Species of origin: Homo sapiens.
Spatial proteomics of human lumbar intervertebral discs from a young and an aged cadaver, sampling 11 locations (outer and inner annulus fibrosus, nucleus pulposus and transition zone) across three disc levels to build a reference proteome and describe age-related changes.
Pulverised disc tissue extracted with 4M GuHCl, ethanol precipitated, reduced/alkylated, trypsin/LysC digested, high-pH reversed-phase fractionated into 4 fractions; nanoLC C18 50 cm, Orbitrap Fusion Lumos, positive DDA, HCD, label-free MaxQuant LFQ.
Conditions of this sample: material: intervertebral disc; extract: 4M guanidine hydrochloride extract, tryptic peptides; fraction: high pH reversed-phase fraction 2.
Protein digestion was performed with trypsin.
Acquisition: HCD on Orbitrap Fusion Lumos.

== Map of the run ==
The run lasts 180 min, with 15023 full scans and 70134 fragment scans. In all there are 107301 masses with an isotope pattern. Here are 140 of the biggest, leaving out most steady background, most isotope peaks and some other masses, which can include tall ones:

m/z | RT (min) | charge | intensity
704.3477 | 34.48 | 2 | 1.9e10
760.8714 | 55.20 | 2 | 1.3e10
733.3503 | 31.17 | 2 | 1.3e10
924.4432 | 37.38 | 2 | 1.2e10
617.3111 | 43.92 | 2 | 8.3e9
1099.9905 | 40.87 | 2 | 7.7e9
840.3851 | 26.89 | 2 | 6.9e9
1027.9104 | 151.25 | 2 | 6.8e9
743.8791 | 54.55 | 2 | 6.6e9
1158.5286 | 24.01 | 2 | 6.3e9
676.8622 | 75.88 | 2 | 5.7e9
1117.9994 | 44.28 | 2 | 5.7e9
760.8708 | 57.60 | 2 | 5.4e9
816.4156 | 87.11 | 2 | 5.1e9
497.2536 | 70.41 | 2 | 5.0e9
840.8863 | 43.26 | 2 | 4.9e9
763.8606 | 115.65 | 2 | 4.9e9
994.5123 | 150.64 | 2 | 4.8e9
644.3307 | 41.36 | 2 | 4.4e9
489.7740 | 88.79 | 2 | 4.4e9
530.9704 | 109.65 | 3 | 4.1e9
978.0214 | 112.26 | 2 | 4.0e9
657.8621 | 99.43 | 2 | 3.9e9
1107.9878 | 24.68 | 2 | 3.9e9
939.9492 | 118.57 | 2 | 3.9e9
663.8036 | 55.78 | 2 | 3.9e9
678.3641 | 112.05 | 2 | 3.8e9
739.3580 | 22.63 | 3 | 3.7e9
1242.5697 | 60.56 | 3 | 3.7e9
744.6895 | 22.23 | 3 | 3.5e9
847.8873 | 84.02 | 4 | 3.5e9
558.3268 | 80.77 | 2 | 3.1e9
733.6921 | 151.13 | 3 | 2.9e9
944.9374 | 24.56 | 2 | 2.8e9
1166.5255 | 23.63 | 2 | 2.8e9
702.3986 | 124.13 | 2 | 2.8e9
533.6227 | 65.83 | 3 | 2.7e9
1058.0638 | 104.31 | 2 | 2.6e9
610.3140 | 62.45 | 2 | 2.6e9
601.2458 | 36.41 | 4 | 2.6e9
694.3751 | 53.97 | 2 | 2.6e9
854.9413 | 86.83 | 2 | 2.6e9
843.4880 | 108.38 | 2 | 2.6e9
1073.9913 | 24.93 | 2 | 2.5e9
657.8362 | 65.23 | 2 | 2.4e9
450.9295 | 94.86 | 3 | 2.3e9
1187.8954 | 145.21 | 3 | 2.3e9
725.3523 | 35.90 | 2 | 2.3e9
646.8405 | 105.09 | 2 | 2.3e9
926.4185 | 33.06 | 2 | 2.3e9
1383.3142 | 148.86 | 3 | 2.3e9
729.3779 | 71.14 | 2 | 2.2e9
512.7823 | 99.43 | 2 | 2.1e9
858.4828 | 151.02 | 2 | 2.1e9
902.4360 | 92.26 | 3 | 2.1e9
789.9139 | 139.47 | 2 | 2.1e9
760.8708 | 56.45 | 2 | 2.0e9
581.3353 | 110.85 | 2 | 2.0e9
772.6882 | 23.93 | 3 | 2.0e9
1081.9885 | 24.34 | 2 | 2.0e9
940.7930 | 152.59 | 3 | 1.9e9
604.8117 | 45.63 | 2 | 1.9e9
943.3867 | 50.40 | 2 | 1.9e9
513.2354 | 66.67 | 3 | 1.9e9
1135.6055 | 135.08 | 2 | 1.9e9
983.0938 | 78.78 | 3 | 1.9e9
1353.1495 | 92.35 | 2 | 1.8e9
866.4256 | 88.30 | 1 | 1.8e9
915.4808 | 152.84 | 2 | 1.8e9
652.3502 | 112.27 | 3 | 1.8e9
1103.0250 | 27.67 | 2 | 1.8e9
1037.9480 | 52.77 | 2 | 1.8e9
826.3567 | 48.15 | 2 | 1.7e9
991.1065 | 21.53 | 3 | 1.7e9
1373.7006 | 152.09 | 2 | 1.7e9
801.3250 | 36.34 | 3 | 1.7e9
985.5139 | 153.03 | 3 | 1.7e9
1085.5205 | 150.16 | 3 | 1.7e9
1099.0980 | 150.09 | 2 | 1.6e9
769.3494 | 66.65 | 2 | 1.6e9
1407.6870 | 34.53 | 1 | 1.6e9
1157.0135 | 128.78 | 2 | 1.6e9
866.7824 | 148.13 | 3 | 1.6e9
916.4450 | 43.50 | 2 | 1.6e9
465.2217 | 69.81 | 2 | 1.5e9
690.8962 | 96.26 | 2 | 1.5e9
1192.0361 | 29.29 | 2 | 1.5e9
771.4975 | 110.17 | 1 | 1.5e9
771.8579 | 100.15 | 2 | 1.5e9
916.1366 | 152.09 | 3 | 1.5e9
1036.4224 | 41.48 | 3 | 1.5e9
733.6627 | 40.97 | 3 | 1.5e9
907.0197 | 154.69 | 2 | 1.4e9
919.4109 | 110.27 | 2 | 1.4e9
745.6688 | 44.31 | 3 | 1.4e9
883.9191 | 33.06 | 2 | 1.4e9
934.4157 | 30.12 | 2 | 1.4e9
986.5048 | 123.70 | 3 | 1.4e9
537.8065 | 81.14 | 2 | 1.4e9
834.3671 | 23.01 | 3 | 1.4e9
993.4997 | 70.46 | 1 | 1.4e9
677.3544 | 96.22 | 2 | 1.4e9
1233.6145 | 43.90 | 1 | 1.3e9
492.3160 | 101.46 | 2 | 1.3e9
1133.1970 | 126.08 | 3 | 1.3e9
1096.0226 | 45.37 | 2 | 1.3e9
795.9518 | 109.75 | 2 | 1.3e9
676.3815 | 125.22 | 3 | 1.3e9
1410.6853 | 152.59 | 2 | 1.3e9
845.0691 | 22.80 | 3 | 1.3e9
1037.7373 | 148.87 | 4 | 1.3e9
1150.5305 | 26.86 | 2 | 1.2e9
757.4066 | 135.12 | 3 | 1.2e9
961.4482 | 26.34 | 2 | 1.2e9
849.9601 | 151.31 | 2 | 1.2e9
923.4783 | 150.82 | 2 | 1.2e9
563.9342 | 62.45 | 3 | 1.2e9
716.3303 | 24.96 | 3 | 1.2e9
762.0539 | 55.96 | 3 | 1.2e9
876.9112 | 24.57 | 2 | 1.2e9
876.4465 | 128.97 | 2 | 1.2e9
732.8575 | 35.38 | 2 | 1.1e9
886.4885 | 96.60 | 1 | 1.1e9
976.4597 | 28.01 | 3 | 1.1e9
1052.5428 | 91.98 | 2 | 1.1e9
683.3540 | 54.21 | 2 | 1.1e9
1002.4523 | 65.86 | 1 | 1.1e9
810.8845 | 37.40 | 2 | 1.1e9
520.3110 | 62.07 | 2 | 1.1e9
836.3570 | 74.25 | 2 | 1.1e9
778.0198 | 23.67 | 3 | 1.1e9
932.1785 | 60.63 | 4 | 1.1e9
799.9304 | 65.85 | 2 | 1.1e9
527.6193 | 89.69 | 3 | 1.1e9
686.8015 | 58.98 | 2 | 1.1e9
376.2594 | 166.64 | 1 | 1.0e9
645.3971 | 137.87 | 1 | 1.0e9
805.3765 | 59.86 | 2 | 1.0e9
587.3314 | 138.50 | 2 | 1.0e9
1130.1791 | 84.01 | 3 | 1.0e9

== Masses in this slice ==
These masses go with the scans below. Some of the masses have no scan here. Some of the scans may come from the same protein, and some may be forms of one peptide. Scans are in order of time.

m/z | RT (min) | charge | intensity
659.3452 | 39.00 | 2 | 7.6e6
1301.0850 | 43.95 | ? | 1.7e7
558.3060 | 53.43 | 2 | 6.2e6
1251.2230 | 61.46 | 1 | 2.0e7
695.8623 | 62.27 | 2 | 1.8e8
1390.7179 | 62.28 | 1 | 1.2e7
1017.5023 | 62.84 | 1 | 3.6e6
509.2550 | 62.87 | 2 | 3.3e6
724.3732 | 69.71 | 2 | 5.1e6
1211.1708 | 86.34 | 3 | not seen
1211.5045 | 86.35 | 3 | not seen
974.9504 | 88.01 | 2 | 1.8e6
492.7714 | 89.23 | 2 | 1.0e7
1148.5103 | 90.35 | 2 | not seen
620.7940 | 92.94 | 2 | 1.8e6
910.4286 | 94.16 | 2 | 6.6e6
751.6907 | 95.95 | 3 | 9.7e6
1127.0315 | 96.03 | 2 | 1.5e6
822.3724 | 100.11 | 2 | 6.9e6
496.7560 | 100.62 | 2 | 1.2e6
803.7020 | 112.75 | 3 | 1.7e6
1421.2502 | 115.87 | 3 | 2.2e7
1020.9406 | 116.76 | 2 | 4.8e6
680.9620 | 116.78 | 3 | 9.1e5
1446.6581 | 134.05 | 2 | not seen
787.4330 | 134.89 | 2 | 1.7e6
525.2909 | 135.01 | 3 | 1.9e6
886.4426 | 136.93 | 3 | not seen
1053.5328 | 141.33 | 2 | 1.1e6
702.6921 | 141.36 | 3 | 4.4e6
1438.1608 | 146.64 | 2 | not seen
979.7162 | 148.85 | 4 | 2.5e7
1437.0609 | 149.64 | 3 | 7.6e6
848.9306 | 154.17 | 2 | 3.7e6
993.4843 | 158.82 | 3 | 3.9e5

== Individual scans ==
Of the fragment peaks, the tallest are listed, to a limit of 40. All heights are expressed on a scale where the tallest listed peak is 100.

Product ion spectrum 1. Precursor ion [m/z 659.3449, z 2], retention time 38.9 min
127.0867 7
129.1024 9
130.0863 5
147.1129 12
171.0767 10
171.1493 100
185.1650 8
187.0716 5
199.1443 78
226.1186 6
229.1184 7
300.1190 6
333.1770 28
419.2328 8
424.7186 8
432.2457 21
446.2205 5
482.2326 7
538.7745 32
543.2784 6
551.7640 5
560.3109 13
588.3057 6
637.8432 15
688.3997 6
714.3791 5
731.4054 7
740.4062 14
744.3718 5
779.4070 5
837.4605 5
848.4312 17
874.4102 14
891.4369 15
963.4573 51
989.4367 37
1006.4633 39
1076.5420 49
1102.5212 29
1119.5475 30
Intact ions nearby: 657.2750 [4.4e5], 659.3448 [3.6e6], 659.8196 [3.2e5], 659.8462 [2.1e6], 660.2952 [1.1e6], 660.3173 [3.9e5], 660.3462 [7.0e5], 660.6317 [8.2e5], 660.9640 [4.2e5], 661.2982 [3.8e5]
Fragment matches: no ion series assigned
Proposed sequence: unidentified

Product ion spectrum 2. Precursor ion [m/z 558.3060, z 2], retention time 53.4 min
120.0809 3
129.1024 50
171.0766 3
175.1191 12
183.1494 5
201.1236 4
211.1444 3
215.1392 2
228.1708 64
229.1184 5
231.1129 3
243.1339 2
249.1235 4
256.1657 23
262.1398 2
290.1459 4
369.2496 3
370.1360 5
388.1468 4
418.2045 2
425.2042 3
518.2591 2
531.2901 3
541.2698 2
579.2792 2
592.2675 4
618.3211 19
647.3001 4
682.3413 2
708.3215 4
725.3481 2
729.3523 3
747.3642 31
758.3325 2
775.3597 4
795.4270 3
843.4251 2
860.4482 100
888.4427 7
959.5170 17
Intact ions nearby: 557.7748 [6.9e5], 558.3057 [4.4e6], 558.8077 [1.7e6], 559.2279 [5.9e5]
Fragment matches: 175.1191 [y(1) +R] | 290.1459 [y(2) +D] | 418.2045 [y(3) +Q] | 531.2901 [y(4) +L] | 618.3211 [y(5) +S] | 747.3642 [y(6) +E] | 860.4482 [y(7) +I] | 959.5170 [y(8) +V] | 256.1657 [b(2) +(cam)-VV] | 369.2496 [b(3) +I] | 729.3523 [y(6)-H2O] | 843.4251 [y(7)-NH3] | 129.1024 [a(1)] | 228.1708 [a(2)] | 201.1236 [internal-SL] | 215.1392 [internal-IE-CO] | 243.1339 [internal-IE]
Proposed sequence: (cam)-VVIESLQDR
Confidence: 85%

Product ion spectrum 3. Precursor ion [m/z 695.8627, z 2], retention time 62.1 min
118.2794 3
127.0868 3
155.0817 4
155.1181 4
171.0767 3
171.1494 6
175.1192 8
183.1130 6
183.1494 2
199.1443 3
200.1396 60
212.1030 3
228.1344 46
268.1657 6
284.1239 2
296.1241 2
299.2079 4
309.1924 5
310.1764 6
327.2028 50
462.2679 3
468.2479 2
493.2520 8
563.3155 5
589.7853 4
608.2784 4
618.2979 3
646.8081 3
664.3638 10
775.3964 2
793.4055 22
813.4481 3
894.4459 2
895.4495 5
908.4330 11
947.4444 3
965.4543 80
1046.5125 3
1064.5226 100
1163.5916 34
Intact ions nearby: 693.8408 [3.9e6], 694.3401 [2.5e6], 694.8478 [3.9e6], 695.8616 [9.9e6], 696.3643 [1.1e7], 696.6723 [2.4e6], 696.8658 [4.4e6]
Fragment matches: 175.1192 [y(1) +R] | 462.2679 [y(4) +SSL] | 563.3155 [y(5) +T] | 664.3638 [y(6) +T] | 793.4055 [y(7) +E] | 908.4330 [y(8) +D] | 965.4543 [y(9) +G] | 1064.5226 [y(10) +V] | 1163.5916 [y(11) +V] | 228.1344 [b(2) +NL] | 327.2028 [b(3) +V] | 775.3964 [y(7)-H2O] | 947.4444 [y(9)-H2O] | 1046.5125 [y(10)-H2O] | 309.1924 [b(3)-H2O] | 310.1764 [b(3)-NH3] | 200.1396 [a(2)] | 299.2079 [a(3)] | 171.1494 [internal-VV-CO] | 199.1443 [internal-VV]
Proposed sequence: NLVVGDETTSSLR
Confidence: 99%

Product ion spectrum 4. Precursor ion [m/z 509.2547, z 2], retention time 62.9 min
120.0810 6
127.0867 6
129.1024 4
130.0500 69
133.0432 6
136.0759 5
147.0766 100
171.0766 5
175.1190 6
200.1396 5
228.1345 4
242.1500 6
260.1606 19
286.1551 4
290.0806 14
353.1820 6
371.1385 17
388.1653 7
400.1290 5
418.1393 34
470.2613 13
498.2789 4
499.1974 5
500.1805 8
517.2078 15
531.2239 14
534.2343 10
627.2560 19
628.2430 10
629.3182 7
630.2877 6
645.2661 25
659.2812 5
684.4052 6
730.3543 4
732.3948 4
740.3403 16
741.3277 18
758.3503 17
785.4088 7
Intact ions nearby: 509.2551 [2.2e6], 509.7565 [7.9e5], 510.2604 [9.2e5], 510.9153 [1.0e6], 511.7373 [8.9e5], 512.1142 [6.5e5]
Fragment matches: 147.0766 [y(1) +Q] | 260.1606 [y(2) +I] | 228.1345 [b(2) +QV] | 388.1653 [b(3) +C(cam)] | 517.2078 [b(4) +E] | 645.2661 [b(5) +Q] | 758.3503 [b(6) +L] | 130.0500 [y(1)-NH3] | 242.1500 [y(2)-H2O] | 371.1385 [b(3)-NH3] | 499.1974 [b(4)-H2O] | 500.1805 [b(4)-NH3] | 627.2560 [b(5)-H2O] | 628.2430 [b(5)-NH3] | 740.3403 [b(6)-H2O] | 741.3277 [b(6)-NH3] | 200.1396 [a(2)] | 730.3543 [a(6)] | 290.0806 [internal-C(cam)E] | 400.1290 [internal-C(cam)EQ-H2O] | 418.1393 [internal-C(cam)EQ] | 531.2239 [internal-C(cam)EQL] | 133.0432 [imm(C(cam))]
Proposed sequence: QVC(cam)EQLIQ
Confidence: 99%

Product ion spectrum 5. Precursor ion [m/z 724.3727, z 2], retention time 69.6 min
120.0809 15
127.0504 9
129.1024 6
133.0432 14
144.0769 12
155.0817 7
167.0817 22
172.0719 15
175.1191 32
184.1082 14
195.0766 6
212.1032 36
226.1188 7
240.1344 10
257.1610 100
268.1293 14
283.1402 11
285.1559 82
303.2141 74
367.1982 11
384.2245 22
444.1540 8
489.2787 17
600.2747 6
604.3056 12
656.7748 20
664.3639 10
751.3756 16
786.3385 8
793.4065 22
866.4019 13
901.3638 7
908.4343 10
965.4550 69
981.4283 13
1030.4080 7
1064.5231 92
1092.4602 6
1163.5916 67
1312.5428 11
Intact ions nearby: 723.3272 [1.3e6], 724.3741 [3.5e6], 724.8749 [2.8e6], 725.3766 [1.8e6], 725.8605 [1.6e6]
Relative to scan 3, the neutral mass is about 57.02 Da heavier. The peaks in common include that scan's y(1), y(6), y(7), y(8), y(9), y(10) and y(11). Shifted by that mass: scan 3's b(2) to 285.1559, b(3) to 384.2245.
Fragment matches: 175.1191 [y(1) +R] | 664.3639 [y(6)] | 793.4065 [y(7) +E] | 908.4343 [y(8) +D] | 965.4550 [y(9) +G] | 1064.5231 [y(10) +V] | 1163.5916 [y(11) +V] | 172.0719 [b(1) +(cam)-N] | 285.1559 [b(2) +L] | 384.2245 [b(3) +V] | 268.1293 [b(2)-NH3] | 367.1982 [b(3)-NH3] | 144.0769 [a(1)] | 257.1610 [a(2)]
Proposed sequence: (cam)-NLVVGDETTSSLR
Confidence: 70%

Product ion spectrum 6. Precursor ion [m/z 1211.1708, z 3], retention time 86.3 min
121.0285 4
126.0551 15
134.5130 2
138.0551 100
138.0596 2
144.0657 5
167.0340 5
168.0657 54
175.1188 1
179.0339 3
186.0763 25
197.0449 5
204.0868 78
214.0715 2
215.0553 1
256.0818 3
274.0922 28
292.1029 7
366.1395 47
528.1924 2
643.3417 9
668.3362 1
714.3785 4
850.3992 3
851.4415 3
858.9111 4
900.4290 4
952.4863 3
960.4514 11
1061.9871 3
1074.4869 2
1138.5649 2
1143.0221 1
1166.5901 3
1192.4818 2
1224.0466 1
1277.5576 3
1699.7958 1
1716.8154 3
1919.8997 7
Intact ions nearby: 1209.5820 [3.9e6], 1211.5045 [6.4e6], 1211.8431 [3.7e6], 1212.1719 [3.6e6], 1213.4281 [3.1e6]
Fragment matches: 643.3417 [y(6)] | 714.3785 [y(7) +A] | 851.4415 [y(8) +H] | 952.4863 [y(9) +T] | 1138.5649 [y(10) +W] | 1074.4869 [b(9)] | 138.0551 [HexNAc fragment oxonium] | 144.0657 [HexNAc fragment oxonium] | 168.0657 [HexNAc-2H2O oxonium] | 186.0763 [HexNAc-H2O oxonium] | 204.0868 [HexNAc oxonium] | 274.0922 [NeuAc-H2O oxonium] | 292.1029 [NeuAc oxonium] | 366.1395 [HexHexNAc oxonium] | 528.1924 [Hex2HexNAc oxonium] | 858.9111 [Y0²⁺] | 960.4514 [Y1²⁺] | 1061.9871 [Y2²⁺] | 1143.0221 [Y3²⁺] | 1224.0466 [Y4²⁺] | 1716.8154 [Y0] | 1919.8997 [Y1]
Proposed sequence: SFMVN(HexNAc4Hex5NeuAc1)WTHAPGNVEK picked at isotope +1
Confidence: 90%

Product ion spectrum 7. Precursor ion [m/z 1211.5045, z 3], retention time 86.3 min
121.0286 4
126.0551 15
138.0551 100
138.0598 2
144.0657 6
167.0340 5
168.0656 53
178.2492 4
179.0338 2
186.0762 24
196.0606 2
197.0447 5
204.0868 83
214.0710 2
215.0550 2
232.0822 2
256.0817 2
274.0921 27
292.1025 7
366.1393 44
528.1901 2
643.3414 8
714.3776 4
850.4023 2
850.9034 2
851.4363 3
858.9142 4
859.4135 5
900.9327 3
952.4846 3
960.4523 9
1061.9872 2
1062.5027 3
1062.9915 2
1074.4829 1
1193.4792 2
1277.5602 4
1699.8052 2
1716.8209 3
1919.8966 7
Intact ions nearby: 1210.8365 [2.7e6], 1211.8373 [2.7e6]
Fragment matches: 643.3414 [y(6)] | 714.3776 [y(7) +A] | 851.4363 [y(8) +H] | 952.4846 [y(9) +T] | 1074.4829 [b(9)] | 138.0551 [HexNAc fragment oxonium] | 144.0657 [HexNAc fragment oxonium] | 168.0656 [HexNAc-2H2O oxonium] | 186.0762 [HexNAc-H2O oxonium] | 204.0868 [HexNAc oxonium] | 274.0921 [NeuAc-H2O oxonium] | 292.1025 [NeuAc oxonium] | 366.1393 [HexHexNAc oxonium] | 528.1901 [Hex2HexNAc oxonium] | 858.9142 [Y0²⁺] | 960.4523 [Y1²⁺] | 1061.9872 [Y2²⁺] | 1716.8209 [Y0] | 1919.8966 [Y1] | 859.4135 [Y0²⁺ M+1]
Proposed sequence: SFMVN(HexNAc4Hex5NeuAc1)WTHAPGNVEK picked at isotope +2
Confidence: 90%

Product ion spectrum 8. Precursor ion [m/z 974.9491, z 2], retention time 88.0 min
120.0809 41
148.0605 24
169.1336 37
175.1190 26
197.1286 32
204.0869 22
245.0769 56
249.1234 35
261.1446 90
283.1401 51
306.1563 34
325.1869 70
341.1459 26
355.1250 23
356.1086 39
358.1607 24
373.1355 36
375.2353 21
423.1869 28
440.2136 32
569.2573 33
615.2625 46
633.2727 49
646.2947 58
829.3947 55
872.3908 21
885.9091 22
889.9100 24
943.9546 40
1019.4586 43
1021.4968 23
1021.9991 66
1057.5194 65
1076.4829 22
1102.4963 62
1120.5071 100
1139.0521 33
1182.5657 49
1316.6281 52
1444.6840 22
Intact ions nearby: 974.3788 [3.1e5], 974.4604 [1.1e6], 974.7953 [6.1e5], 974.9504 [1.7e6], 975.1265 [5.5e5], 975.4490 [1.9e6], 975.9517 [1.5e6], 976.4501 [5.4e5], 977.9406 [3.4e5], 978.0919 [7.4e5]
Fragment matches: 148.0605 [y(1) +E] | 261.1446 [y(2) +L] | 633.2727 [y(5) +QDE] | 829.3947 [y(7) +PV] | 306.1563 [b(3) +APH] | 646.2947 [b(6) +PDQ] | 872.3908 [b(8) +PE] | 1019.4586 [b(9) +F] | 1120.5071 [b(10) +T] | 1316.6281 [b(12) +PV] | 1444.6840 [b(13) +Q] | 615.2625 [y(5)-H2O] | 1102.4963 [b(10)-H2O] | 169.1336 [internal-PV-CO] | 197.1286 [internal-PV] | 245.0769 [internal-DE] | 249.1234 [internal-FT] | 325.1869 [internal-PVQ] | 341.1459 [internal-PDQ] | 355.1250 [internal-QDE-H2O] | 358.1607 [internal-DEL] | 373.1355 [internal-QDE] | 440.2136 [internal-PVQD] | 569.2573 [internal-PVQDE] | 120.0809 [imm(F)]
Proposed sequence: APHPDQPEFTPVQDELE
Confidence: 99%

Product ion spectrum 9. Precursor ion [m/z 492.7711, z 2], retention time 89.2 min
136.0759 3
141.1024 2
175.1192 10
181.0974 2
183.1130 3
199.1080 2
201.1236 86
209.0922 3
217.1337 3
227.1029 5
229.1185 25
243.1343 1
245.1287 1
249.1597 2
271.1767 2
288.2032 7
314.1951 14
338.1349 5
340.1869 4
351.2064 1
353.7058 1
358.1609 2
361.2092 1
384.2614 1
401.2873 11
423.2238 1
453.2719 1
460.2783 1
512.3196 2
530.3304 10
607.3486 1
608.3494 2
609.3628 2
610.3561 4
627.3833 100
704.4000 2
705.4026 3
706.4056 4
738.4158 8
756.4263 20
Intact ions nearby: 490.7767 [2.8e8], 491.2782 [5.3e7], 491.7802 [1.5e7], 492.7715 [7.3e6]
Fragment matches: 175.1192 [y(1) +R] | 288.2032 [y(2) +L] | 401.2873 [y(3) +L] | 530.3304 [y(4) +E] | 627.3833 [y(5) +P] | 314.1951 [y(5)²⁺] | 756.4263 [y(6) +E] | 229.1185 [b(2) +DL] | 358.1609 [b(3) +E] | 271.1767 [y(2)-NH3] | 384.2614 [y(3)-NH3] | 512.3196 [y(4)-H2O] | 610.3561 [y(5)-NH3] | 738.4158 [y(6)-H2O] | 201.1236 [a(2)] | 199.1080 [internal-EP-CO] | 209.0922 [internal-EP-H2O] | 227.1029 [internal-EP] | 243.1343 [internal-LE] | 340.1869 [internal-LEP] | 453.2719 [internal-PELL]
Proposed sequence: DLEPELLR
Confidence: 99%

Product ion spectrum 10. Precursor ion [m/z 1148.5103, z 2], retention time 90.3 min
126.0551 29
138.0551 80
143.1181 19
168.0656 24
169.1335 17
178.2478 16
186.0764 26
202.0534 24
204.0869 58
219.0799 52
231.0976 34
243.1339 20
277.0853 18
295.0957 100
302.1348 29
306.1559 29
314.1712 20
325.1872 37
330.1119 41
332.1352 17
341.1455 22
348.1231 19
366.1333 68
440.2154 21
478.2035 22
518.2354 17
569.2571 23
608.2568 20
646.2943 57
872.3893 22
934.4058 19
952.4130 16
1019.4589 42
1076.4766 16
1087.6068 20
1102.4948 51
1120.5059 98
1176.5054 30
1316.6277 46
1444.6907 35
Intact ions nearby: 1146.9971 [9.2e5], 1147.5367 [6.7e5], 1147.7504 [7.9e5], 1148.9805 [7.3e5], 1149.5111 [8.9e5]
Compared with scan 8, this peptide measures about 347.12 Da heavier. Recurring here: scan 8's b(3), b(6), b(8), b(9), b(10), b(12) and b(13). Moved by the same mass: that scan's y(2) to 608.2568 (y(5) here), y(7) to 1176.5054 (y(10) here).
Fragment matches: 295.0957 [y(2) +M(ox)E] | 366.1333 [y(3) +A] | 608.2568 [y(5) +LE] | 1176.5054 [y(10)] | 306.1559 [b(3) +APH] | 518.2354 [b(5) +PD] | 646.2943 [b(6) +Q] | 872.3893 [b(8) +PE] | 1019.4589 [b(9) +F] | 1120.5059 [b(10) +T] | 1316.6277 [b(12) +PV] | 1444.6907 [b(13) +Q] | 231.0976 [y(2)-CH4SO] | 277.0853 [y(2)-H2O] | 302.1348 [y(3)-CH4SO] | 348.1231 [y(3)-H2O] | 1102.4948 [b(10)-H2O] | 219.0799 [internal-AM(ox)] | 243.1339 [internal-EL] | 314.1712 [internal-LEA] | 325.1872 [internal-PVQ] | 341.1455 [internal-PDQ] | 440.2154 [internal-PVQD] | 478.2035 [internal-HPDQ] | 569.2571 [internal-PVQDE]
Proposed sequence: APHPDQPEFTPVQDELEAM(ox)E
Confidence: 99%

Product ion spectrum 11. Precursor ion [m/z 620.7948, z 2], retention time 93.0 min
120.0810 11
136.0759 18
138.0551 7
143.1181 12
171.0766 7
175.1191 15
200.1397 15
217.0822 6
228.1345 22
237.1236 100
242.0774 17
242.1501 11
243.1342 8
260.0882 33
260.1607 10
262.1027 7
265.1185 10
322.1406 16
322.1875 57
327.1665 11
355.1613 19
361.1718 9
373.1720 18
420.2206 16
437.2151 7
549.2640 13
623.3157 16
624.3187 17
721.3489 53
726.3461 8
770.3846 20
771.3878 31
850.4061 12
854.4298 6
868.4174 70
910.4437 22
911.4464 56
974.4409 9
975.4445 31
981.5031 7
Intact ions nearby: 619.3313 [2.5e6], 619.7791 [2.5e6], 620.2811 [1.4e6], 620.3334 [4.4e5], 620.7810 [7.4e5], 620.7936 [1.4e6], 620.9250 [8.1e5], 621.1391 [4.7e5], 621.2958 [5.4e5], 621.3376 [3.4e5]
Fragment matches: 175.1191 [y(1) +R] | 420.2206 [y(4) +SGT] | 549.2640 [y(5) +E] | 721.3489 [y(7) +TA] | 868.4174 [y(8) +F] | 981.5031 [y(9) +L] | 260.0882 [b(2) +(carb)-DT] | 373.1720 [b(3) +L] | 850.4061 [y(8)-H2O] | 242.0774 [b(2)-H2O] | 355.1613 [b(3)-H2O] | 120.0810 [imm(F)]
Proposed sequence: (carb)-DTLFTAESGTR
Confidence: 80%

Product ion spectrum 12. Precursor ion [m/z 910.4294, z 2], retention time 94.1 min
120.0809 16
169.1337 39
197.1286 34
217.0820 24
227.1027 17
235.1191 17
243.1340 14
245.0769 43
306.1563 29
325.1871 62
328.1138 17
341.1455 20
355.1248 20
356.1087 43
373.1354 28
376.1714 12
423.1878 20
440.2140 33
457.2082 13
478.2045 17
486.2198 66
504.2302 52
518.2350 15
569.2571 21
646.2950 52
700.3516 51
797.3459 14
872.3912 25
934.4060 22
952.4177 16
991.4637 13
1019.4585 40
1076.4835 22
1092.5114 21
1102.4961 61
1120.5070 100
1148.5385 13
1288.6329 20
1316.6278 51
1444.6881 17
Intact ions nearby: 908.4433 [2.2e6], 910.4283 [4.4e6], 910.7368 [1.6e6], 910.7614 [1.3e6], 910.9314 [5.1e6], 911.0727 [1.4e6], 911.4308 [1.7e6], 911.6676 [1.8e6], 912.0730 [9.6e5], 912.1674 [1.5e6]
Compared with scan 8, the neutral mass is about 129.04 Da lighter. Recurring here: scan 8's b(3), b(6), b(8), b(9), b(10), b(12) and b(13). Shifted by that mass: scan 8's y(5) to 504.2302 (y(4) here), y(7) to 700.3516 (y(6) here).
Fragment matches: 376.1714 [y(3) +DEL] | 504.2302 [y(4) +Q] | 700.3516 [y(6) +PV] | 306.1563 [b(3) +APH] | 518.2350 [b(5) +PD] | 646.2950 [b(6) +Q] | 872.3912 [b(8) +PE] | 1019.4585 [b(9) +F] | 1120.5070 [b(10) +T] | 1316.6278 [b(12) +PV] | 1444.6881 [b(13) +Q] | 243.1340 [y(2)-H2O] | 486.2198 [y(4)-H2O] | 1102.4961 [b(10)-H2O] | 991.4637 [a(9)] | 1092.5114 [a(10)] | 1288.6329 [a(12)] | 169.1337 [internal-PV-CO] | 197.1286 [internal-PV] | 217.0820 [internal-DE-CO] | 227.1027 [internal-PE] | 235.1191 [internal-PH] | 245.0769 [internal-DE] | 325.1871 [internal-PVQ] | 341.1455 [internal-PDQ] | 355.1248 [internal-QDE-H2O] | 373.1354 [internal-QDE] | 440.2140 [internal-PVQD] | 478.2045 [internal-HPDQ] | 569.2571 [internal-PVQDE] | 120.0809 [imm(F)]
Proposed sequence: APHPDQPEFTPVQDEL
Confidence: 99%

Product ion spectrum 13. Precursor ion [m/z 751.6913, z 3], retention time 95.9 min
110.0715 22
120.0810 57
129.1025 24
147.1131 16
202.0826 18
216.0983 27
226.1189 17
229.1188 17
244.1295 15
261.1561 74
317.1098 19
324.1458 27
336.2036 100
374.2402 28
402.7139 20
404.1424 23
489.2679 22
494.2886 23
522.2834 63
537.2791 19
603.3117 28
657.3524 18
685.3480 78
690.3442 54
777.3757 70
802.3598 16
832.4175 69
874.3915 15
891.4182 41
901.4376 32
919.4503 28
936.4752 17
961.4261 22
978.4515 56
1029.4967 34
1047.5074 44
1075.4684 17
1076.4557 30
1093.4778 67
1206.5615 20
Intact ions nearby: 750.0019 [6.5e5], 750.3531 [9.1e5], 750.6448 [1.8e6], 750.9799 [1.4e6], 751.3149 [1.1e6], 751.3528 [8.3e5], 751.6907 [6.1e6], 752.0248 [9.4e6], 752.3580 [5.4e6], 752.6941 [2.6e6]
Fragment matches: 147.1131 [y(1) +K] | 261.1561 [y(2) +N] | 374.2402 [y(3) +I] | 489.2679 [y(4) +D] | 603.3117 [y(5) +N] | 690.3442 [y(6) +S] | 777.3757 [y(7) +S] | 891.4182 [y(8) +N] | 978.4515 [y(9) +S] | 1093.4778 [y(10) +D] | 1206.5615 [y(11) +L] | 336.2036 [b(3) +VVH] | 522.2834 [b(4) +W] | 685.3480 [b(5) +Y] | 832.4175 [b(6) +F] | 919.4503 [b(7) +S] | 1047.5074 [b(8) +Q] | 129.1025 [y(1)-H2O] | 244.1295 [y(2)-NH3] | 874.3915 [y(8)-NH3] | 961.4261 [y(9)-NH3] | 1075.4684 [y(10)-H2O] | 1076.4557 [y(10)-NH3] | 901.4376 [b(7)-H2O] | 1029.4967 [b(8)-H2O] | 494.2886 [a(4)] | 657.3524 [a(5)] | 202.0826 [internal-SN] | 216.0983 [internal-SQ] | 229.1188 [internal-LD] | 317.1098 [internal-DSN] | 324.1458 [internal-HW] | 404.1424 [internal-DSNS] | 110.0715 [imm(H)] | 120.0810 [imm(F)]
Proposed sequence: VVHWYFSQLDSNSSNDINK
Confidence: 99%

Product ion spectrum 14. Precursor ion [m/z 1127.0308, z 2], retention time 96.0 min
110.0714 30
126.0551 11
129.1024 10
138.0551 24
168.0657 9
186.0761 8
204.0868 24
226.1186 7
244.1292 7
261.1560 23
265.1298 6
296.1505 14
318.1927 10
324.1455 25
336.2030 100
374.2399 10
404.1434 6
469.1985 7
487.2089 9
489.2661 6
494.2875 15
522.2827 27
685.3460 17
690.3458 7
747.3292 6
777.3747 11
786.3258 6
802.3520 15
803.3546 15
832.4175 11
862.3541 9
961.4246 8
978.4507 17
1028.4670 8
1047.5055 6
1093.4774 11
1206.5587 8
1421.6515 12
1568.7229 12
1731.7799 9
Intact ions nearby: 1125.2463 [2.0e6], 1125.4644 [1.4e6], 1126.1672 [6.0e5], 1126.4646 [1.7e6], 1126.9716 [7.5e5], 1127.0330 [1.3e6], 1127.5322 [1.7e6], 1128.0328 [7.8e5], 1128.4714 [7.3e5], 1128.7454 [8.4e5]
Same neutral mass as scan 13, at another charge and at about the same time. Recurring here: scan 13's y(2), y(3), y(4), y(6), y(7), y(9), y(10) and y(11).
Fragment matches: 261.1560 [y(2) +NK] | 374.2399 [y(3) +I] | 489.2661 [y(4) +D] | 690.3458 [y(6) +SN] | 777.3747 [y(7) +S] | 978.4507 [y(9) +SN] | 1093.4774 [y(10) +D] | 1206.5587 [y(11) +L] | 1421.6515 [y(13) +SQ] | 1568.7229 [y(14) +F] | 1731.7799 [y(15) +Y] | 336.2030 [b(3) +VVH] | 522.2827 [b(4) +W] | 685.3460 [b(5) +Y] | 832.4175 [b(6) +F] | 1047.5055 [b(8) +SQ] | 129.1024 [y(1)-H2O] | 244.1292 [y(2)-NH3] | 961.4246 [y(9)-NH3] | 318.1927 [b(3)-H2O] | 494.2875 [a(4)] | 296.1505 [internal-HW-CO] | 324.1455 [internal-HW] | 404.1434 [internal-DSNS] | 487.2089 [internal-HWY] | 110.0714 [imm(H)]
Proposed sequence: VVHWYFSQLDSNSSNDINK
Confidence: 99%

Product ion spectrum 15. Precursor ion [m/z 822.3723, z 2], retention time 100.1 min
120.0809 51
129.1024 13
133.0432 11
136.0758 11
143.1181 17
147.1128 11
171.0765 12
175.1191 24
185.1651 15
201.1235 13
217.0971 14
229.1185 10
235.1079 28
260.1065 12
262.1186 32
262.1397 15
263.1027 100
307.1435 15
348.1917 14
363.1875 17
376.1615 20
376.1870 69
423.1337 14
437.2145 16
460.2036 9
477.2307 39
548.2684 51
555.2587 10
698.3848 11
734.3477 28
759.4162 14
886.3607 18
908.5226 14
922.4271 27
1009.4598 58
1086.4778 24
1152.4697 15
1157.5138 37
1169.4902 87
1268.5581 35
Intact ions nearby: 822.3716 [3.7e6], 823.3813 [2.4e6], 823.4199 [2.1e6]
Fragment matches: 147.1128 [y(1) +K] | 262.1397 [y(2) +D] | 363.1875 [y(3) +T] | 477.2307 [y(4) +N] | 548.2684 [y(5) +A] | 734.3477 [y(6) +W] | 922.4271 [y(8) +TS] | 1009.4598 [y(9) +S] | 1169.4902 [y(10) +C(cam)] | 1268.5581 [y(11) +V] | 263.1027 [b(2) +FD] | 376.1870 [b(3) +I] | 129.1024 [y(1)-H2O] | 460.2036 [y(4)-NH3] | 1152.4697 [y(10)-NH3] | 235.1079 [a(2)] | 348.1917 [a(3)] | 201.1235 [internal-DI-CO] | 229.1185 [internal-DI] | 260.1065 [internal-VC(cam)] | 120.0809 [imm(F)] | 133.0432 [imm(C(cam))]
Proposed sequence: FDIVC(cam)STSWANTDK
Confidence: 99%

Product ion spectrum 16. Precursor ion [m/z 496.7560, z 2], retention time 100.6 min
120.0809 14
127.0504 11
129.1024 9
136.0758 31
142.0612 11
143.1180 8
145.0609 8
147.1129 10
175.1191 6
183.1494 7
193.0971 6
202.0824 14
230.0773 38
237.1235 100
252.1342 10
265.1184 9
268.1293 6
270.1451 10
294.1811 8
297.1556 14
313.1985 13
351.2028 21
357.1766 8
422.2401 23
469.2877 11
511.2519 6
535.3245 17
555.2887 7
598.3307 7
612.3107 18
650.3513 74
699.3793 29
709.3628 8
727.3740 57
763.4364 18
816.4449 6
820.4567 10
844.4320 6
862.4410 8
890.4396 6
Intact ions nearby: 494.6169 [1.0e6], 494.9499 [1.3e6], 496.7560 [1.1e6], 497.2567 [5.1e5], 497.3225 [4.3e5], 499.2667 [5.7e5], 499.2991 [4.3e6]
Fragment matches: 147.1129 [y(1) +K] | 294.1811 [y(2) +F] | 351.2028 [y(3) +G] | 422.2401 [y(4) +A] | 535.3245 [y(5) +L] | 650.3513 [y(6) +D] | 763.4364 [y(7) +I] | 820.4567 [y(8) +G] | 230.0773 [b(2) +(cam)-DG] | 129.1024 [y(1)-H2O] | 145.0609 [a(1)] | 202.0824 [a(2)] | 357.1766 [internal-DLAG] | 120.0809 [imm(F)]
Proposed sequence: (cam)-DGIDLAGFK
Confidence: 85%

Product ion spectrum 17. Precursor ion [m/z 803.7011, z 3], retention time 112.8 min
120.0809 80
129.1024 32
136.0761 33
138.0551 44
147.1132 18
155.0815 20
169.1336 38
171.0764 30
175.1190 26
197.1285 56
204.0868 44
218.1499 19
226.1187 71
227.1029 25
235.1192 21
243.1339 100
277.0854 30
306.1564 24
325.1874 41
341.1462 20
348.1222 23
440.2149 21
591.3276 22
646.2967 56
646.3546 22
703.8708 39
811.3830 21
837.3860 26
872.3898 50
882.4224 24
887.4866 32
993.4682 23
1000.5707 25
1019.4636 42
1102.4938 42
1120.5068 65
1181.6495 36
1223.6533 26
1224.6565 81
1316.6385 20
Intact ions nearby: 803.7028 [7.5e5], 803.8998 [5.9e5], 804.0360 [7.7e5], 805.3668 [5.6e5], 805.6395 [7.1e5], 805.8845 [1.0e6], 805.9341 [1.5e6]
Against scan 10, this peptide measures about 113.08 Da heavier. Recurring here: scan 10's b(3), b(6), b(8), b(9), b(10) and b(12).
Fragment matches: 306.1564 [b(3) +APH] | 646.2967 [b(6) +PDQ] | 872.3898 [b(8) +PE] | 1019.4636 [b(9) +F] | 1120.5068 [b(10) +T] | 1316.6385 [b(12) +PV] | 243.1339 [y(2)-H2O] | 1102.4938 [b(10)-H2O] | 325.1874 [internal-PVQ] | 341.1462 [internal-PDQ] | 348.1222 [internal-EAM(ox)] | 440.2149 [internal-PVQD] | 120.0809 [imm(F)]
Proposed sequence: APHPDQPEFTPVQDELEAM(ox)EL
Confidence: 85%
Not ruled out: APHPDQPEFTP(ox)VQDELEAMEL, 5%
The fragments leave the site open.

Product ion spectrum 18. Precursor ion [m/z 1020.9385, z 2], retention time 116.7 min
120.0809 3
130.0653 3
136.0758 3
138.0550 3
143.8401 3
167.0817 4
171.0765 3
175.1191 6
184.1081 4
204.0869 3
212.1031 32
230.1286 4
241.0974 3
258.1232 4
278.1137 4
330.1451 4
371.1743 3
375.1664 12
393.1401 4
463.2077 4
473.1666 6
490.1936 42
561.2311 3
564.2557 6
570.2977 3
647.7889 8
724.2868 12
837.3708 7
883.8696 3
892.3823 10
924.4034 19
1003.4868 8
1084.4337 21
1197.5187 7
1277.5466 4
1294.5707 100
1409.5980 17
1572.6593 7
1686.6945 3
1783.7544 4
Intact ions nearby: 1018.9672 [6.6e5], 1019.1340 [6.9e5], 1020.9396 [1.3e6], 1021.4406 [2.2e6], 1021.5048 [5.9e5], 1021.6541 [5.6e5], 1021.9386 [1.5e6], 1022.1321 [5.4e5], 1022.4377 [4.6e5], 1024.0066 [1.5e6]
Fragment matches: 175.1191 [y(1) +R] | 463.2077 [y(3) +C(cam)Q] | 564.2557 [y(4) +T] | 724.2868 [y(5) +C(cam)] | 837.3708 [y(6) +L] | 924.4034 [y(7) +S] | 1084.4337 [y(8) +C(cam)] | 1197.5187 [y(9) +L] | 1294.5707 [y(10) +P] | 647.7889 [y(10)²⁺] | 1409.5980 [y(11) +D] | 1572.6593 [y(12) +Y] | 1686.6945 [y(13) +N] | 1783.7544 [y(14) +P] | 892.3823 [y(14)²⁺] | 258.1232 [b(2) +WA] | 1277.5466 [y(10)-NH3] | 883.8696 [y(14)-NH3²⁺] | 230.1286 [a(2)] | 184.1081 [internal-PN-CO] | 212.1031 [internal-PN] | 278.1137 [internal-NY] | 371.1743 [internal-PLC(cam)] | 375.1664 [internal-PNY] | 393.1401 [internal-NYD] | 490.1936 [internal-PNYD] | 136.0758 [imm(Y)]
Proposed sequence: WAPNYDPLC(cam)SLC(cam)TC(cam)QR
Confidence: 99%

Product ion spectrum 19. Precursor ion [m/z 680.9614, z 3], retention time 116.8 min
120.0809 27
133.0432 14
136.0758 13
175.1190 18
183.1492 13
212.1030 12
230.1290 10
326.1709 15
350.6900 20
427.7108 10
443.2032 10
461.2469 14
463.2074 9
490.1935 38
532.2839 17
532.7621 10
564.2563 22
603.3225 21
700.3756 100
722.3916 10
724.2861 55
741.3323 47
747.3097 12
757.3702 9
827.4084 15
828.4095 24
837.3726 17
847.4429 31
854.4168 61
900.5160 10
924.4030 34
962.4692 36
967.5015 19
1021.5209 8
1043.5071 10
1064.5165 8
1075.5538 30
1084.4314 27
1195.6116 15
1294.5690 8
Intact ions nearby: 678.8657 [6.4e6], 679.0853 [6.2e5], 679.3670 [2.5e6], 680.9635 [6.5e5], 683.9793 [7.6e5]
Same neutral mass as scan 18, in a different charge state and at about the same time. Shared peaks include scan 18's y(1), y(3), y(4), y(5), y(6), y(7), y(8) and y(10).
Fragment matches: 175.1190 [y(1) +R] | 463.2074 [y(3) +C(cam)Q] | 564.2563 [y(4) +T] | 724.2861 [y(5) +C(cam)] | 837.3726 [y(6) +L] | 924.4030 [y(7) +S] | 1084.4314 [y(8) +C(cam)] | 1294.5690 [y(10) +PL] | 747.3097 [b(6)] | 230.1290 [a(2)] | 326.1709 [internal-DPL] | 490.1935 [internal-PNYD] | 133.0432 [imm(C(cam))] | 136.0758 [imm(Y)]
Proposed sequence: WAPNYDPLC(cam)SLC(cam)TC(cam)QR
Confidence: 99%

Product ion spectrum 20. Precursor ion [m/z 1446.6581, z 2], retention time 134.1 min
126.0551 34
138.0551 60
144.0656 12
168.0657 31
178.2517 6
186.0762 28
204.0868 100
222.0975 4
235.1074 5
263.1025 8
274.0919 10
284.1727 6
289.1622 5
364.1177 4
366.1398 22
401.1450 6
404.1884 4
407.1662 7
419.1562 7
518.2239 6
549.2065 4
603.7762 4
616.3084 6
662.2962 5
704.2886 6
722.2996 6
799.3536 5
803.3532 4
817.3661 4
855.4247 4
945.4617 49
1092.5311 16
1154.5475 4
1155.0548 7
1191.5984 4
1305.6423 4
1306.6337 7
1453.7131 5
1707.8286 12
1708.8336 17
Fragment matches: 284.1727 [y(2) +HK] | 945.4617 [y(7)] | 1092.5311 [y(8) +F] | 1191.5984 [y(9) +V] | 1305.6423 [y(10) +N] | 1707.8286 [y(14)] | 263.1025 [b(2) +DF] | 722.2996 [b(7)] | 419.1562 [b(4)-H2O] | 518.2239 [b(5)-H2O] | 704.2886 [b(7)-H2O] | 803.3532 [b(8)-H2O] | 235.1074 [a(2)] | 364.1177 [internal-SM(ox)E] | 616.3084 [internal-PGTFNV] | 662.2962 [internal-PC(cam)YQL] | 799.3536 [internal-PC(cam)YQLH] | 1708.8336 [y(14) M+1]
Proposed sequence: DFSSVEGVSM(ox)EPGTFNVFPC(cam)YQLHK picked at isotope +1
Confidence: 85%

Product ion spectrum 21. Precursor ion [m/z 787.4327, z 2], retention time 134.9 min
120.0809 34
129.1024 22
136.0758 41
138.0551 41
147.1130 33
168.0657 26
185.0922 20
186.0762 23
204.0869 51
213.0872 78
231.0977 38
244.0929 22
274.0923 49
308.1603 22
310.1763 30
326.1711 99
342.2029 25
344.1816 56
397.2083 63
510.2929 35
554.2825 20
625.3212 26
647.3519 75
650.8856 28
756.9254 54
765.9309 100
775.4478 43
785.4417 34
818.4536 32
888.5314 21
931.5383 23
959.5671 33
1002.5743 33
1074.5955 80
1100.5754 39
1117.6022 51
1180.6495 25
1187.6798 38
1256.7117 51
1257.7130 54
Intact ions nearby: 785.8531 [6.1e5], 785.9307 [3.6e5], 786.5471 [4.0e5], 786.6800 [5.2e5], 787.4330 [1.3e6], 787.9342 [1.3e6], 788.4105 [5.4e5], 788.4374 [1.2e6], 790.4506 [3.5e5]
Fragment matches: 147.1130 [y(1) +K] | 310.1763 [y(2) +Y] | 397.2083 [y(3) +S] | 510.2929 [y(4) +I] | 647.3519 [y(5) +H] | 818.4536 [y(6) +K(carb)] | 931.5383 [y(7) +I] | 1002.5743 [y(8) +A] | 1117.6022 [y(9) +D] | 231.0977 [b(2) +ET] | 344.1816 [b(3) +L] | 129.1024 [y(1)-H2O] | 1100.5754 [y(9)-NH3] | 213.0872 [b(2)-H2O] | 326.1711 [b(3)-H2O] | 554.2825 [b(5)-H2O] | 625.3212 [b(6)-H2O] | 342.2029 [internal-LLD] | 136.0758 [imm(Y)]
Proposed sequence: ETLLDAIK(carb)HISYK
Confidence: 85%

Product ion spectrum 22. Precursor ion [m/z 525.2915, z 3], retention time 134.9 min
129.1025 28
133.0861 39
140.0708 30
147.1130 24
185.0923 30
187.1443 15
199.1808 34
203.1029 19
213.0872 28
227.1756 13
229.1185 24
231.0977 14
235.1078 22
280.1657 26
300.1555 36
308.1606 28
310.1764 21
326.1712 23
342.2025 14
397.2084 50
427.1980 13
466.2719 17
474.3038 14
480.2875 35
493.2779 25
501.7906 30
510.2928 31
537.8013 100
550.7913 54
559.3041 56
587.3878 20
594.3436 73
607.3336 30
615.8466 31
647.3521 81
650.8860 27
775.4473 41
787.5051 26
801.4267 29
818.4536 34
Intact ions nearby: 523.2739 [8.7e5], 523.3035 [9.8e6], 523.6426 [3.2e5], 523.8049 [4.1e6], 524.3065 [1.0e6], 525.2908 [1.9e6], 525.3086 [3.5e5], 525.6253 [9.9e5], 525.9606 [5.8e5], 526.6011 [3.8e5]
The same neutral mass as scan 21, in a different charge state and at about the same time. Shared peaks include that scan's b(2), y(1), y(2), y(3), y(4), y(5) and y(6).
Fragment matches: 147.1130 [y(1) +K] | 310.1764 [y(2) +Y] | 397.2084 [y(3) +S] | 510.2928 [y(4) +I] | 647.3521 [y(5) +H] | 818.4536 [y(6) +K(carb)] | 466.2719 [y(7)²⁺ +I] | 501.7906 [y(8)²⁺ +A] | 559.3041 [y(9)²⁺ +D] | 615.8466 [y(10)²⁺ +L] | 231.0977 [b(2) +ET] | 129.1025 [y(1)-H2O] | 801.4267 [y(6)-NH3] | 493.2779 [y(8)-NH3²⁺] | 550.7913 [y(9)-NH3²⁺] | 607.3336 [y(10)-NH3²⁺] | 213.0872 [b(2)-H2O] | 326.1712 [b(3)-H2O] | 203.1029 [a(2)] | 199.1808 [internal-LL-CO] | 227.1756 [internal-LL] | 229.1185 [internal-LD] | 300.1555 [internal-LDA] | 342.2025 [internal-LLD]
Proposed sequence: ETLLDAIK(carb)HISYK
Confidence: 90%

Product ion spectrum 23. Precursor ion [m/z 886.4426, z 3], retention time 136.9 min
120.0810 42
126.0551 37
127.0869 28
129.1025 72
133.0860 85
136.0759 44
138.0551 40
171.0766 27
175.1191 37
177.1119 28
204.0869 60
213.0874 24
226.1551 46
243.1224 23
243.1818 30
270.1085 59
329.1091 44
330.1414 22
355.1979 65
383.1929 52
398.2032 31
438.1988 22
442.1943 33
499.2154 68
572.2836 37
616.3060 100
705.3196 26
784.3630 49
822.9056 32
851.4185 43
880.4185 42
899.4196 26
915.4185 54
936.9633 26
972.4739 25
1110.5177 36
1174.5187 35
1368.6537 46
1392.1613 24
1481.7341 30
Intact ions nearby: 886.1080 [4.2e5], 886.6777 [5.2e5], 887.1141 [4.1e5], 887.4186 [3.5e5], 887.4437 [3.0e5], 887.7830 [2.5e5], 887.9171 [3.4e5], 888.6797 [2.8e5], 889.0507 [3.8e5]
Fragment matches: 175.1191 [y(1) +R] | 616.3060 [y(6)] | 1368.6537 [y(12)] | 1481.7341 [y(13) +I] | 822.9056 [y(14)²⁺ +Y] | 880.4185 [y(15)²⁺ +N(deam)] | 936.9633 [y(16)²⁺ +L] | 972.4739 [y(17)²⁺ +A] | 330.1414 [b(4)] | 355.1979 [internal-KPE] | 442.1943 [internal-PEAGS] | 120.0810 [imm(F)] | 136.0759 [imm(Y)]
Proposed sequence: GGNTLTGLALN(deam)YIFENSFKPEAGSR
Confidence: 90%

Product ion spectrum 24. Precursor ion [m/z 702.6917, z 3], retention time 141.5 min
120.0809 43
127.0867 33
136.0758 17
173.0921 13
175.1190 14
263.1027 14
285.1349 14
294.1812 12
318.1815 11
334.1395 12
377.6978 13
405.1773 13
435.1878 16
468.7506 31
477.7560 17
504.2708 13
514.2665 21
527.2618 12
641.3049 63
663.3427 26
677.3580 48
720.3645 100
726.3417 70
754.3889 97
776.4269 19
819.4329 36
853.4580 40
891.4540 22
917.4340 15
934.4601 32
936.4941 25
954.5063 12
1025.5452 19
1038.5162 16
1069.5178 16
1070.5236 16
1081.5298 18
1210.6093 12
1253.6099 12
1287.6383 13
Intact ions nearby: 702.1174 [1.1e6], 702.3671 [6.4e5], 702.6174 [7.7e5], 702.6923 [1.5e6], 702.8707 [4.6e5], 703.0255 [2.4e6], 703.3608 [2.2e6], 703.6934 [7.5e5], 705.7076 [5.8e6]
Fragment matches: 175.1190 [y(1) +R] | 663.3427 [y(5)] | 720.3645 [y(6) +G] | 819.4329 [y(7) +V] | 934.4601 [y(8) +D] | 1081.5298 [y(9) +F] | 1253.6099 [y(11) +TA] | 285.1349 [b(2) +HF] | 527.2618 [b(4) +LE] | 641.3049 [b(5) +N] | 754.3889 [b(6) +L] | 377.6978 [b(6)²⁺] | 853.4580 [b(7) +V] | 954.5063 [b(8) +T] | 477.7560 [b(8)²⁺] | 1025.5452 [b(9) +A] | 1287.6383 [b(11) +FD] | 917.4340 [y(8)-NH3] | 936.4941 [b(8)-H2O] | 468.7506 [b(8)-H2O²⁺] | 504.2708 [b(9)-H2O²⁺] | 173.0921 [internal-TA] | 263.1027 [internal-FD] | 334.1395 [internal-AFD] | 435.1878 [internal-TAFD] | 120.0809 [imm(F)]
Proposed sequence: HFLENLVTAFDVGSEK(carb)TR
Confidence: 90%

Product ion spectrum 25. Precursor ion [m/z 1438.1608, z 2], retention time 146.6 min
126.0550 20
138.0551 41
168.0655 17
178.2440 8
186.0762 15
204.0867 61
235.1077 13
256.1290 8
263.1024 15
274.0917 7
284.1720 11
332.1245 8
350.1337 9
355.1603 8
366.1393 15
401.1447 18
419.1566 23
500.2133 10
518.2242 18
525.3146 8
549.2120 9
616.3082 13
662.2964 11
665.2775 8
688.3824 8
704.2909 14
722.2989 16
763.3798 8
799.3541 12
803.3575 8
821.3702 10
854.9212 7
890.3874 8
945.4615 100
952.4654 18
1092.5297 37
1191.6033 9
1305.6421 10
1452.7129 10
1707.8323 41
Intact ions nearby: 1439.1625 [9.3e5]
Fragment matches: 284.1720 [y(2) +HK] | 525.3146 [y(4) +QL] | 688.3824 [y(5) +Y] | 945.4615 [y(7) +PC(cam)] | 1092.5297 [y(8) +F] | 1191.6033 [y(9) +V] | 1305.6421 [y(10) +N] | 1452.7129 [y(11) +F] | 1707.8323 [y(14) +PGT] | 263.1024 [b(2) +DF] | 350.1337 [b(3) +S] | 665.2775 [b(6) +SVE] | 722.2989 [b(7) +G] | 821.3702 [b(8) +V] | 332.1245 [b(3)-H2O] | 419.1566 [b(4)-H2O] | 518.2242 [b(5)-H2O] | 704.2909 [b(7)-H2O] | 803.3575 [b(8)-H2O] | 890.3874 [b(9)-H2O] | 235.1077 [a(2)] | 256.1290 [internal-PGT] | 549.2120 [internal-PC(cam)YQ] | 616.3082 [internal-PGTFNV] | 662.2964 [internal-PC(cam)YQL] | 799.3541 [internal-PC(cam)YQLH]
Proposed sequence: DFSSVEGVSMEPGTFNVFPC(cam)YQLHK
Confidence: 99%

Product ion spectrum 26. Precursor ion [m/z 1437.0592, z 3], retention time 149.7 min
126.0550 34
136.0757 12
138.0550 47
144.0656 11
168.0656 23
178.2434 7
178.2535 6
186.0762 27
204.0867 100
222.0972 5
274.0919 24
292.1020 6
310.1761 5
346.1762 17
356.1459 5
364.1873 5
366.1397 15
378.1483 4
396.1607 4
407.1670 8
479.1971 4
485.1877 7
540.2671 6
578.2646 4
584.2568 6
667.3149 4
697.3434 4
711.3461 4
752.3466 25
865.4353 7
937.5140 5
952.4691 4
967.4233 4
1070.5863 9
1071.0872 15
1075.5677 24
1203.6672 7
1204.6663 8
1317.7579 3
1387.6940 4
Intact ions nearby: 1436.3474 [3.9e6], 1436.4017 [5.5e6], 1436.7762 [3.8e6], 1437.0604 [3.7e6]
Fragment matches: 310.1761 [y(2) +YK] | 540.2671 [y(4) +TE] | 752.3466 [y(6) +PD] | 865.4353 [y(7) +L] | 1075.5677 [y(9) +PL] | 1203.6672 [y(10) +K] | 1070.5863 [y(19)²⁺] | 364.1873 [b(3) +VTY] | 667.3149 [b(6) +MTA] | 967.4233 [b(9) +QGD] | 346.1762 [b(3)-H2O] | 578.2646 [b(5)-H2O] | 356.1459 [internal-PEE] | 378.1483 [internal-TYM-H2O] | 396.1607 [internal-TYM] | 485.1877 [internal-PEEE] | 584.2568 [internal-PEEEV] | 697.3434 [internal-PEEEVI] | 136.0757 [imm(Y)] | 1071.0872 [y(19)²⁺ M+1] | 1204.6663 [y(10) M+1]
Proposed sequence: VTYMTAQGDPEEEVIGTVM(ox)VPGSQNNLLLKPLLPDTEYK picked at isotope +3
Confidence: 70%
Not ruled out: VTYMTAQGDP(ox)EEEVIGTVMVPGSQNNLLLKPLLPDTEYK picked at isotope +3, 10%; VTYMTAQGDPEEEVIGTVMVP(ox)GSQNNLLLKPLLPDTEYK picked at isotope +3, 5%
The fragments leave the site open.

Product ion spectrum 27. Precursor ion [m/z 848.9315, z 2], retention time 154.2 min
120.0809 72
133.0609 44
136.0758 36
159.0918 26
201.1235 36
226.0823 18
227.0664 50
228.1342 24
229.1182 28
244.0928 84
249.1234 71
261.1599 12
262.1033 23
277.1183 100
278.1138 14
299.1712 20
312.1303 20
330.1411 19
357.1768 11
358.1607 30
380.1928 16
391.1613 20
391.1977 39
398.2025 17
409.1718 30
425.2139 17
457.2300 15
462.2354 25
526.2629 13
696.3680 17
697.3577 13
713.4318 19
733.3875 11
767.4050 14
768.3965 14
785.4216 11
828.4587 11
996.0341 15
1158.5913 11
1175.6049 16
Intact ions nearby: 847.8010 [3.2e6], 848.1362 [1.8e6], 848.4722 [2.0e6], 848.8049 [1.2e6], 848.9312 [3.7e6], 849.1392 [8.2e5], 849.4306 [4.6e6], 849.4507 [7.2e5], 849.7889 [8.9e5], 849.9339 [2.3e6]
Fragment matches: 133.0609 [y(1) +N] | 262.1033 [y(2) +E] | 409.1718 [y(3) +F] | 330.1411 [b(4)] | 785.4216 [b(9)] | 1175.6049 [b(12) +LNY] | 244.0928 [y(2)-H2O] | 391.1613 [y(3)-H2O] | 312.1303 [b(4)-H2O] | 425.2139 [b(5)-H2O] | 526.2629 [b(6)-H2O] | 696.3680 [b(8)-H2O] | 697.3577 [b(8)-NH3] | 767.4050 [b(9)-H2O] | 768.3965 [b(9)-NH3] | 228.1342 [internal-LN] | 249.1234 [internal-FE-CO] | 261.1599 [internal-IF] | 277.1183 [internal-FE] | 278.1138 [internal-NY] | 299.1712 [internal-ALN] | 391.1977 [internal-LNY] | 462.2354 [internal-ALNY] | 120.0809 [imm(F)] | 136.0758 [imm(Y)]
Proposed sequence: GGNTLTGLALNYIFEN
Confidence: 90%

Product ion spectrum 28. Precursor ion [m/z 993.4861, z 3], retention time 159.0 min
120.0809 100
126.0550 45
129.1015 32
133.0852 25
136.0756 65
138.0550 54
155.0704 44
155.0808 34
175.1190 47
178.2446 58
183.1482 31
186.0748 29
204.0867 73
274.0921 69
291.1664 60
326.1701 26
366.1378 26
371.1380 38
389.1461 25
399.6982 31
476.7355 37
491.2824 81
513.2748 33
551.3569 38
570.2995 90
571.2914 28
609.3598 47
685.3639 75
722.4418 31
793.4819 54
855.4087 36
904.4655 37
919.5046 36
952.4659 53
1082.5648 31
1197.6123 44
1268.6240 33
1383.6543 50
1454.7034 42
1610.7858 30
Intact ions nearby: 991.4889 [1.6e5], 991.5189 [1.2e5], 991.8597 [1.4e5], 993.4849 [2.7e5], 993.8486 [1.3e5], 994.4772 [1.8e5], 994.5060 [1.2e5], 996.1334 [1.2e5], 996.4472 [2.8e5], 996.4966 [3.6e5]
Fragment matches: 291.1664 [y(3) +GSK] | 491.2824 [y(5) +SI] | 919.5046 [y(9)] | 1082.5648 [y(10) +Y] | 1197.6123 [y(11) +D] | 1268.6240 [y(12) +A] | 1383.6543 [y(13) +D] | 1454.7034 [y(14) +A] | 1610.7858 [y(16) +GV] | 389.1461 [b(3) +EMQ] | 129.1015 [y(1)-H2O] | 371.1380 [b(3)-H2O] | 120.0809 [imm(F)] | 136.0756 [imm(Y)]
Proposed sequence: EMQLDGYSIFAIGVADADYSELVSIGSK
Confidence: 90%

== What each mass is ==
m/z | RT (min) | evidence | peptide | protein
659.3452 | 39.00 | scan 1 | unassigned | -
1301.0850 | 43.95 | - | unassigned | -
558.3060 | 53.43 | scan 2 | (cam)-VVIESLQDR | COL14A1
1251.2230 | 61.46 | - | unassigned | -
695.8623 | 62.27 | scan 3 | NLVVGDETTSSLR | COL14A1
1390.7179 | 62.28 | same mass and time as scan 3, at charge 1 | NLVVGDETTSSLR | COL14A1
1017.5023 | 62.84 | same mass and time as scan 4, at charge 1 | QVC(cam)EQLIQ | COL14A1
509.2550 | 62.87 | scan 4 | QVC(cam)EQLIQ | COL14A1
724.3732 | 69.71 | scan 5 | (cam)-NLVVGDETTSSLR (uncertain) | COL14A1, if the peptide is right
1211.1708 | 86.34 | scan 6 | SFMVN(HexNAc4Hex5NeuAc1)WTHAPGNVEK picked at isotope +1 | COL14A1
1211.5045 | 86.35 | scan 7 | SFMVN(HexNAc4Hex5NeuAc1)WTHAPGNVEK picked at isotope +2 | COL14A1
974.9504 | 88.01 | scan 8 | APHPDQPEFTPVQDELE | COL14A1
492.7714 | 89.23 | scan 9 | DLEPELLR | CHRD
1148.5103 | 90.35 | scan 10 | APHPDQPEFTPVQDELEAM(ox)E | COL14A1
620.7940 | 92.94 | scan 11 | (carb)-DTLFTAESGTR (uncertain) | COL14A1, if the peptide is right
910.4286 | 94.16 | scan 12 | APHPDQPEFTPVQDEL | COL14A1
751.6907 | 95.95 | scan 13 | VVHWYFSQLDSNSSNDINK | SMOC1
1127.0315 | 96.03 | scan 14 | VVHWYFSQLDSNSSNDINK | SMOC1
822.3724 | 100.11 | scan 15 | FDIVC(cam)STSWANTDK | COL14A1
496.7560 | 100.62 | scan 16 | (cam)-DGIDLAGFK | COL14A1
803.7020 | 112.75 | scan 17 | APHPDQPEFTPVQDELEAM(ox)EL (site uncertain) | COL14A1
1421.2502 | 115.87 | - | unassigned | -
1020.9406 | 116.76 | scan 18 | WAPNYDPLC(cam)SLC(cam)TC(cam)QR | CHRD
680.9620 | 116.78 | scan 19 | WAPNYDPLC(cam)SLC(cam)TC(cam)QR | CHRD
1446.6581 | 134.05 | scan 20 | DFSSVEGVSM(ox)EPGTFNVFPC(cam)YQLHK picked at isotope +1 | COL14A1
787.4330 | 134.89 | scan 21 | ETLLDAIK(carb)HISYK | COL14A1
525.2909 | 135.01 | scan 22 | ETLLDAIK(carb)HISYK | COL14A1
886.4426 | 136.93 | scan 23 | GGNTLTGLALN(deam)YIFENSFKPEAGSR | COL14A1
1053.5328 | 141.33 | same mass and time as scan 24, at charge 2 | HFLENLVTAFDVGSEK(carb)TR | COL14A1
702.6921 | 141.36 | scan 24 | HFLENLVTAFDVGSEK(carb)TR | COL14A1
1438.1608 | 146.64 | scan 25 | DFSSVEGVSMEPGTFNVFPC(cam)YQLHK | COL14A1
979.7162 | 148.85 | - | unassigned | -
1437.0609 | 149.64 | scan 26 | VTYMTAQGDPEEEVIGTVM(ox)VPGSQNNLLLKPLLPDTEYK picked at isotope +3 (site uncertain) | COL14A1
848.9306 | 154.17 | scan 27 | GGNTLTGLALNYIFEN | COL14A1
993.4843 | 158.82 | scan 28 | EMQLDGYSIFAIGVADADYSELVSIGSK | COL14A1

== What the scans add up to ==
- Scans 2, 3, 4, 6, 7, 8, 10, 12, 15, 16, 17, 20, 21, 22, 23, 24, 25, 26, 27 and 28: 17 peptides of Collagen alpha-1(XIV) chain (COL14A1, Q05707). These scans cover residues 179-196, 232-256, 368-382, 740-752, 767-805, 950-958, 1094-1106, 1156-1183, 1223-1231, 1242-1266, 1418-1431, 1622-1629 and 1771-1791 of its 1796 residues. Scans 5 and 11 may belong here too.
- Scans 9, 18 and 19: 2 peptides of Chordin (CHRD, Q9H2X0). These scans cover residues 613-620 and 718-733 of its 955 residues.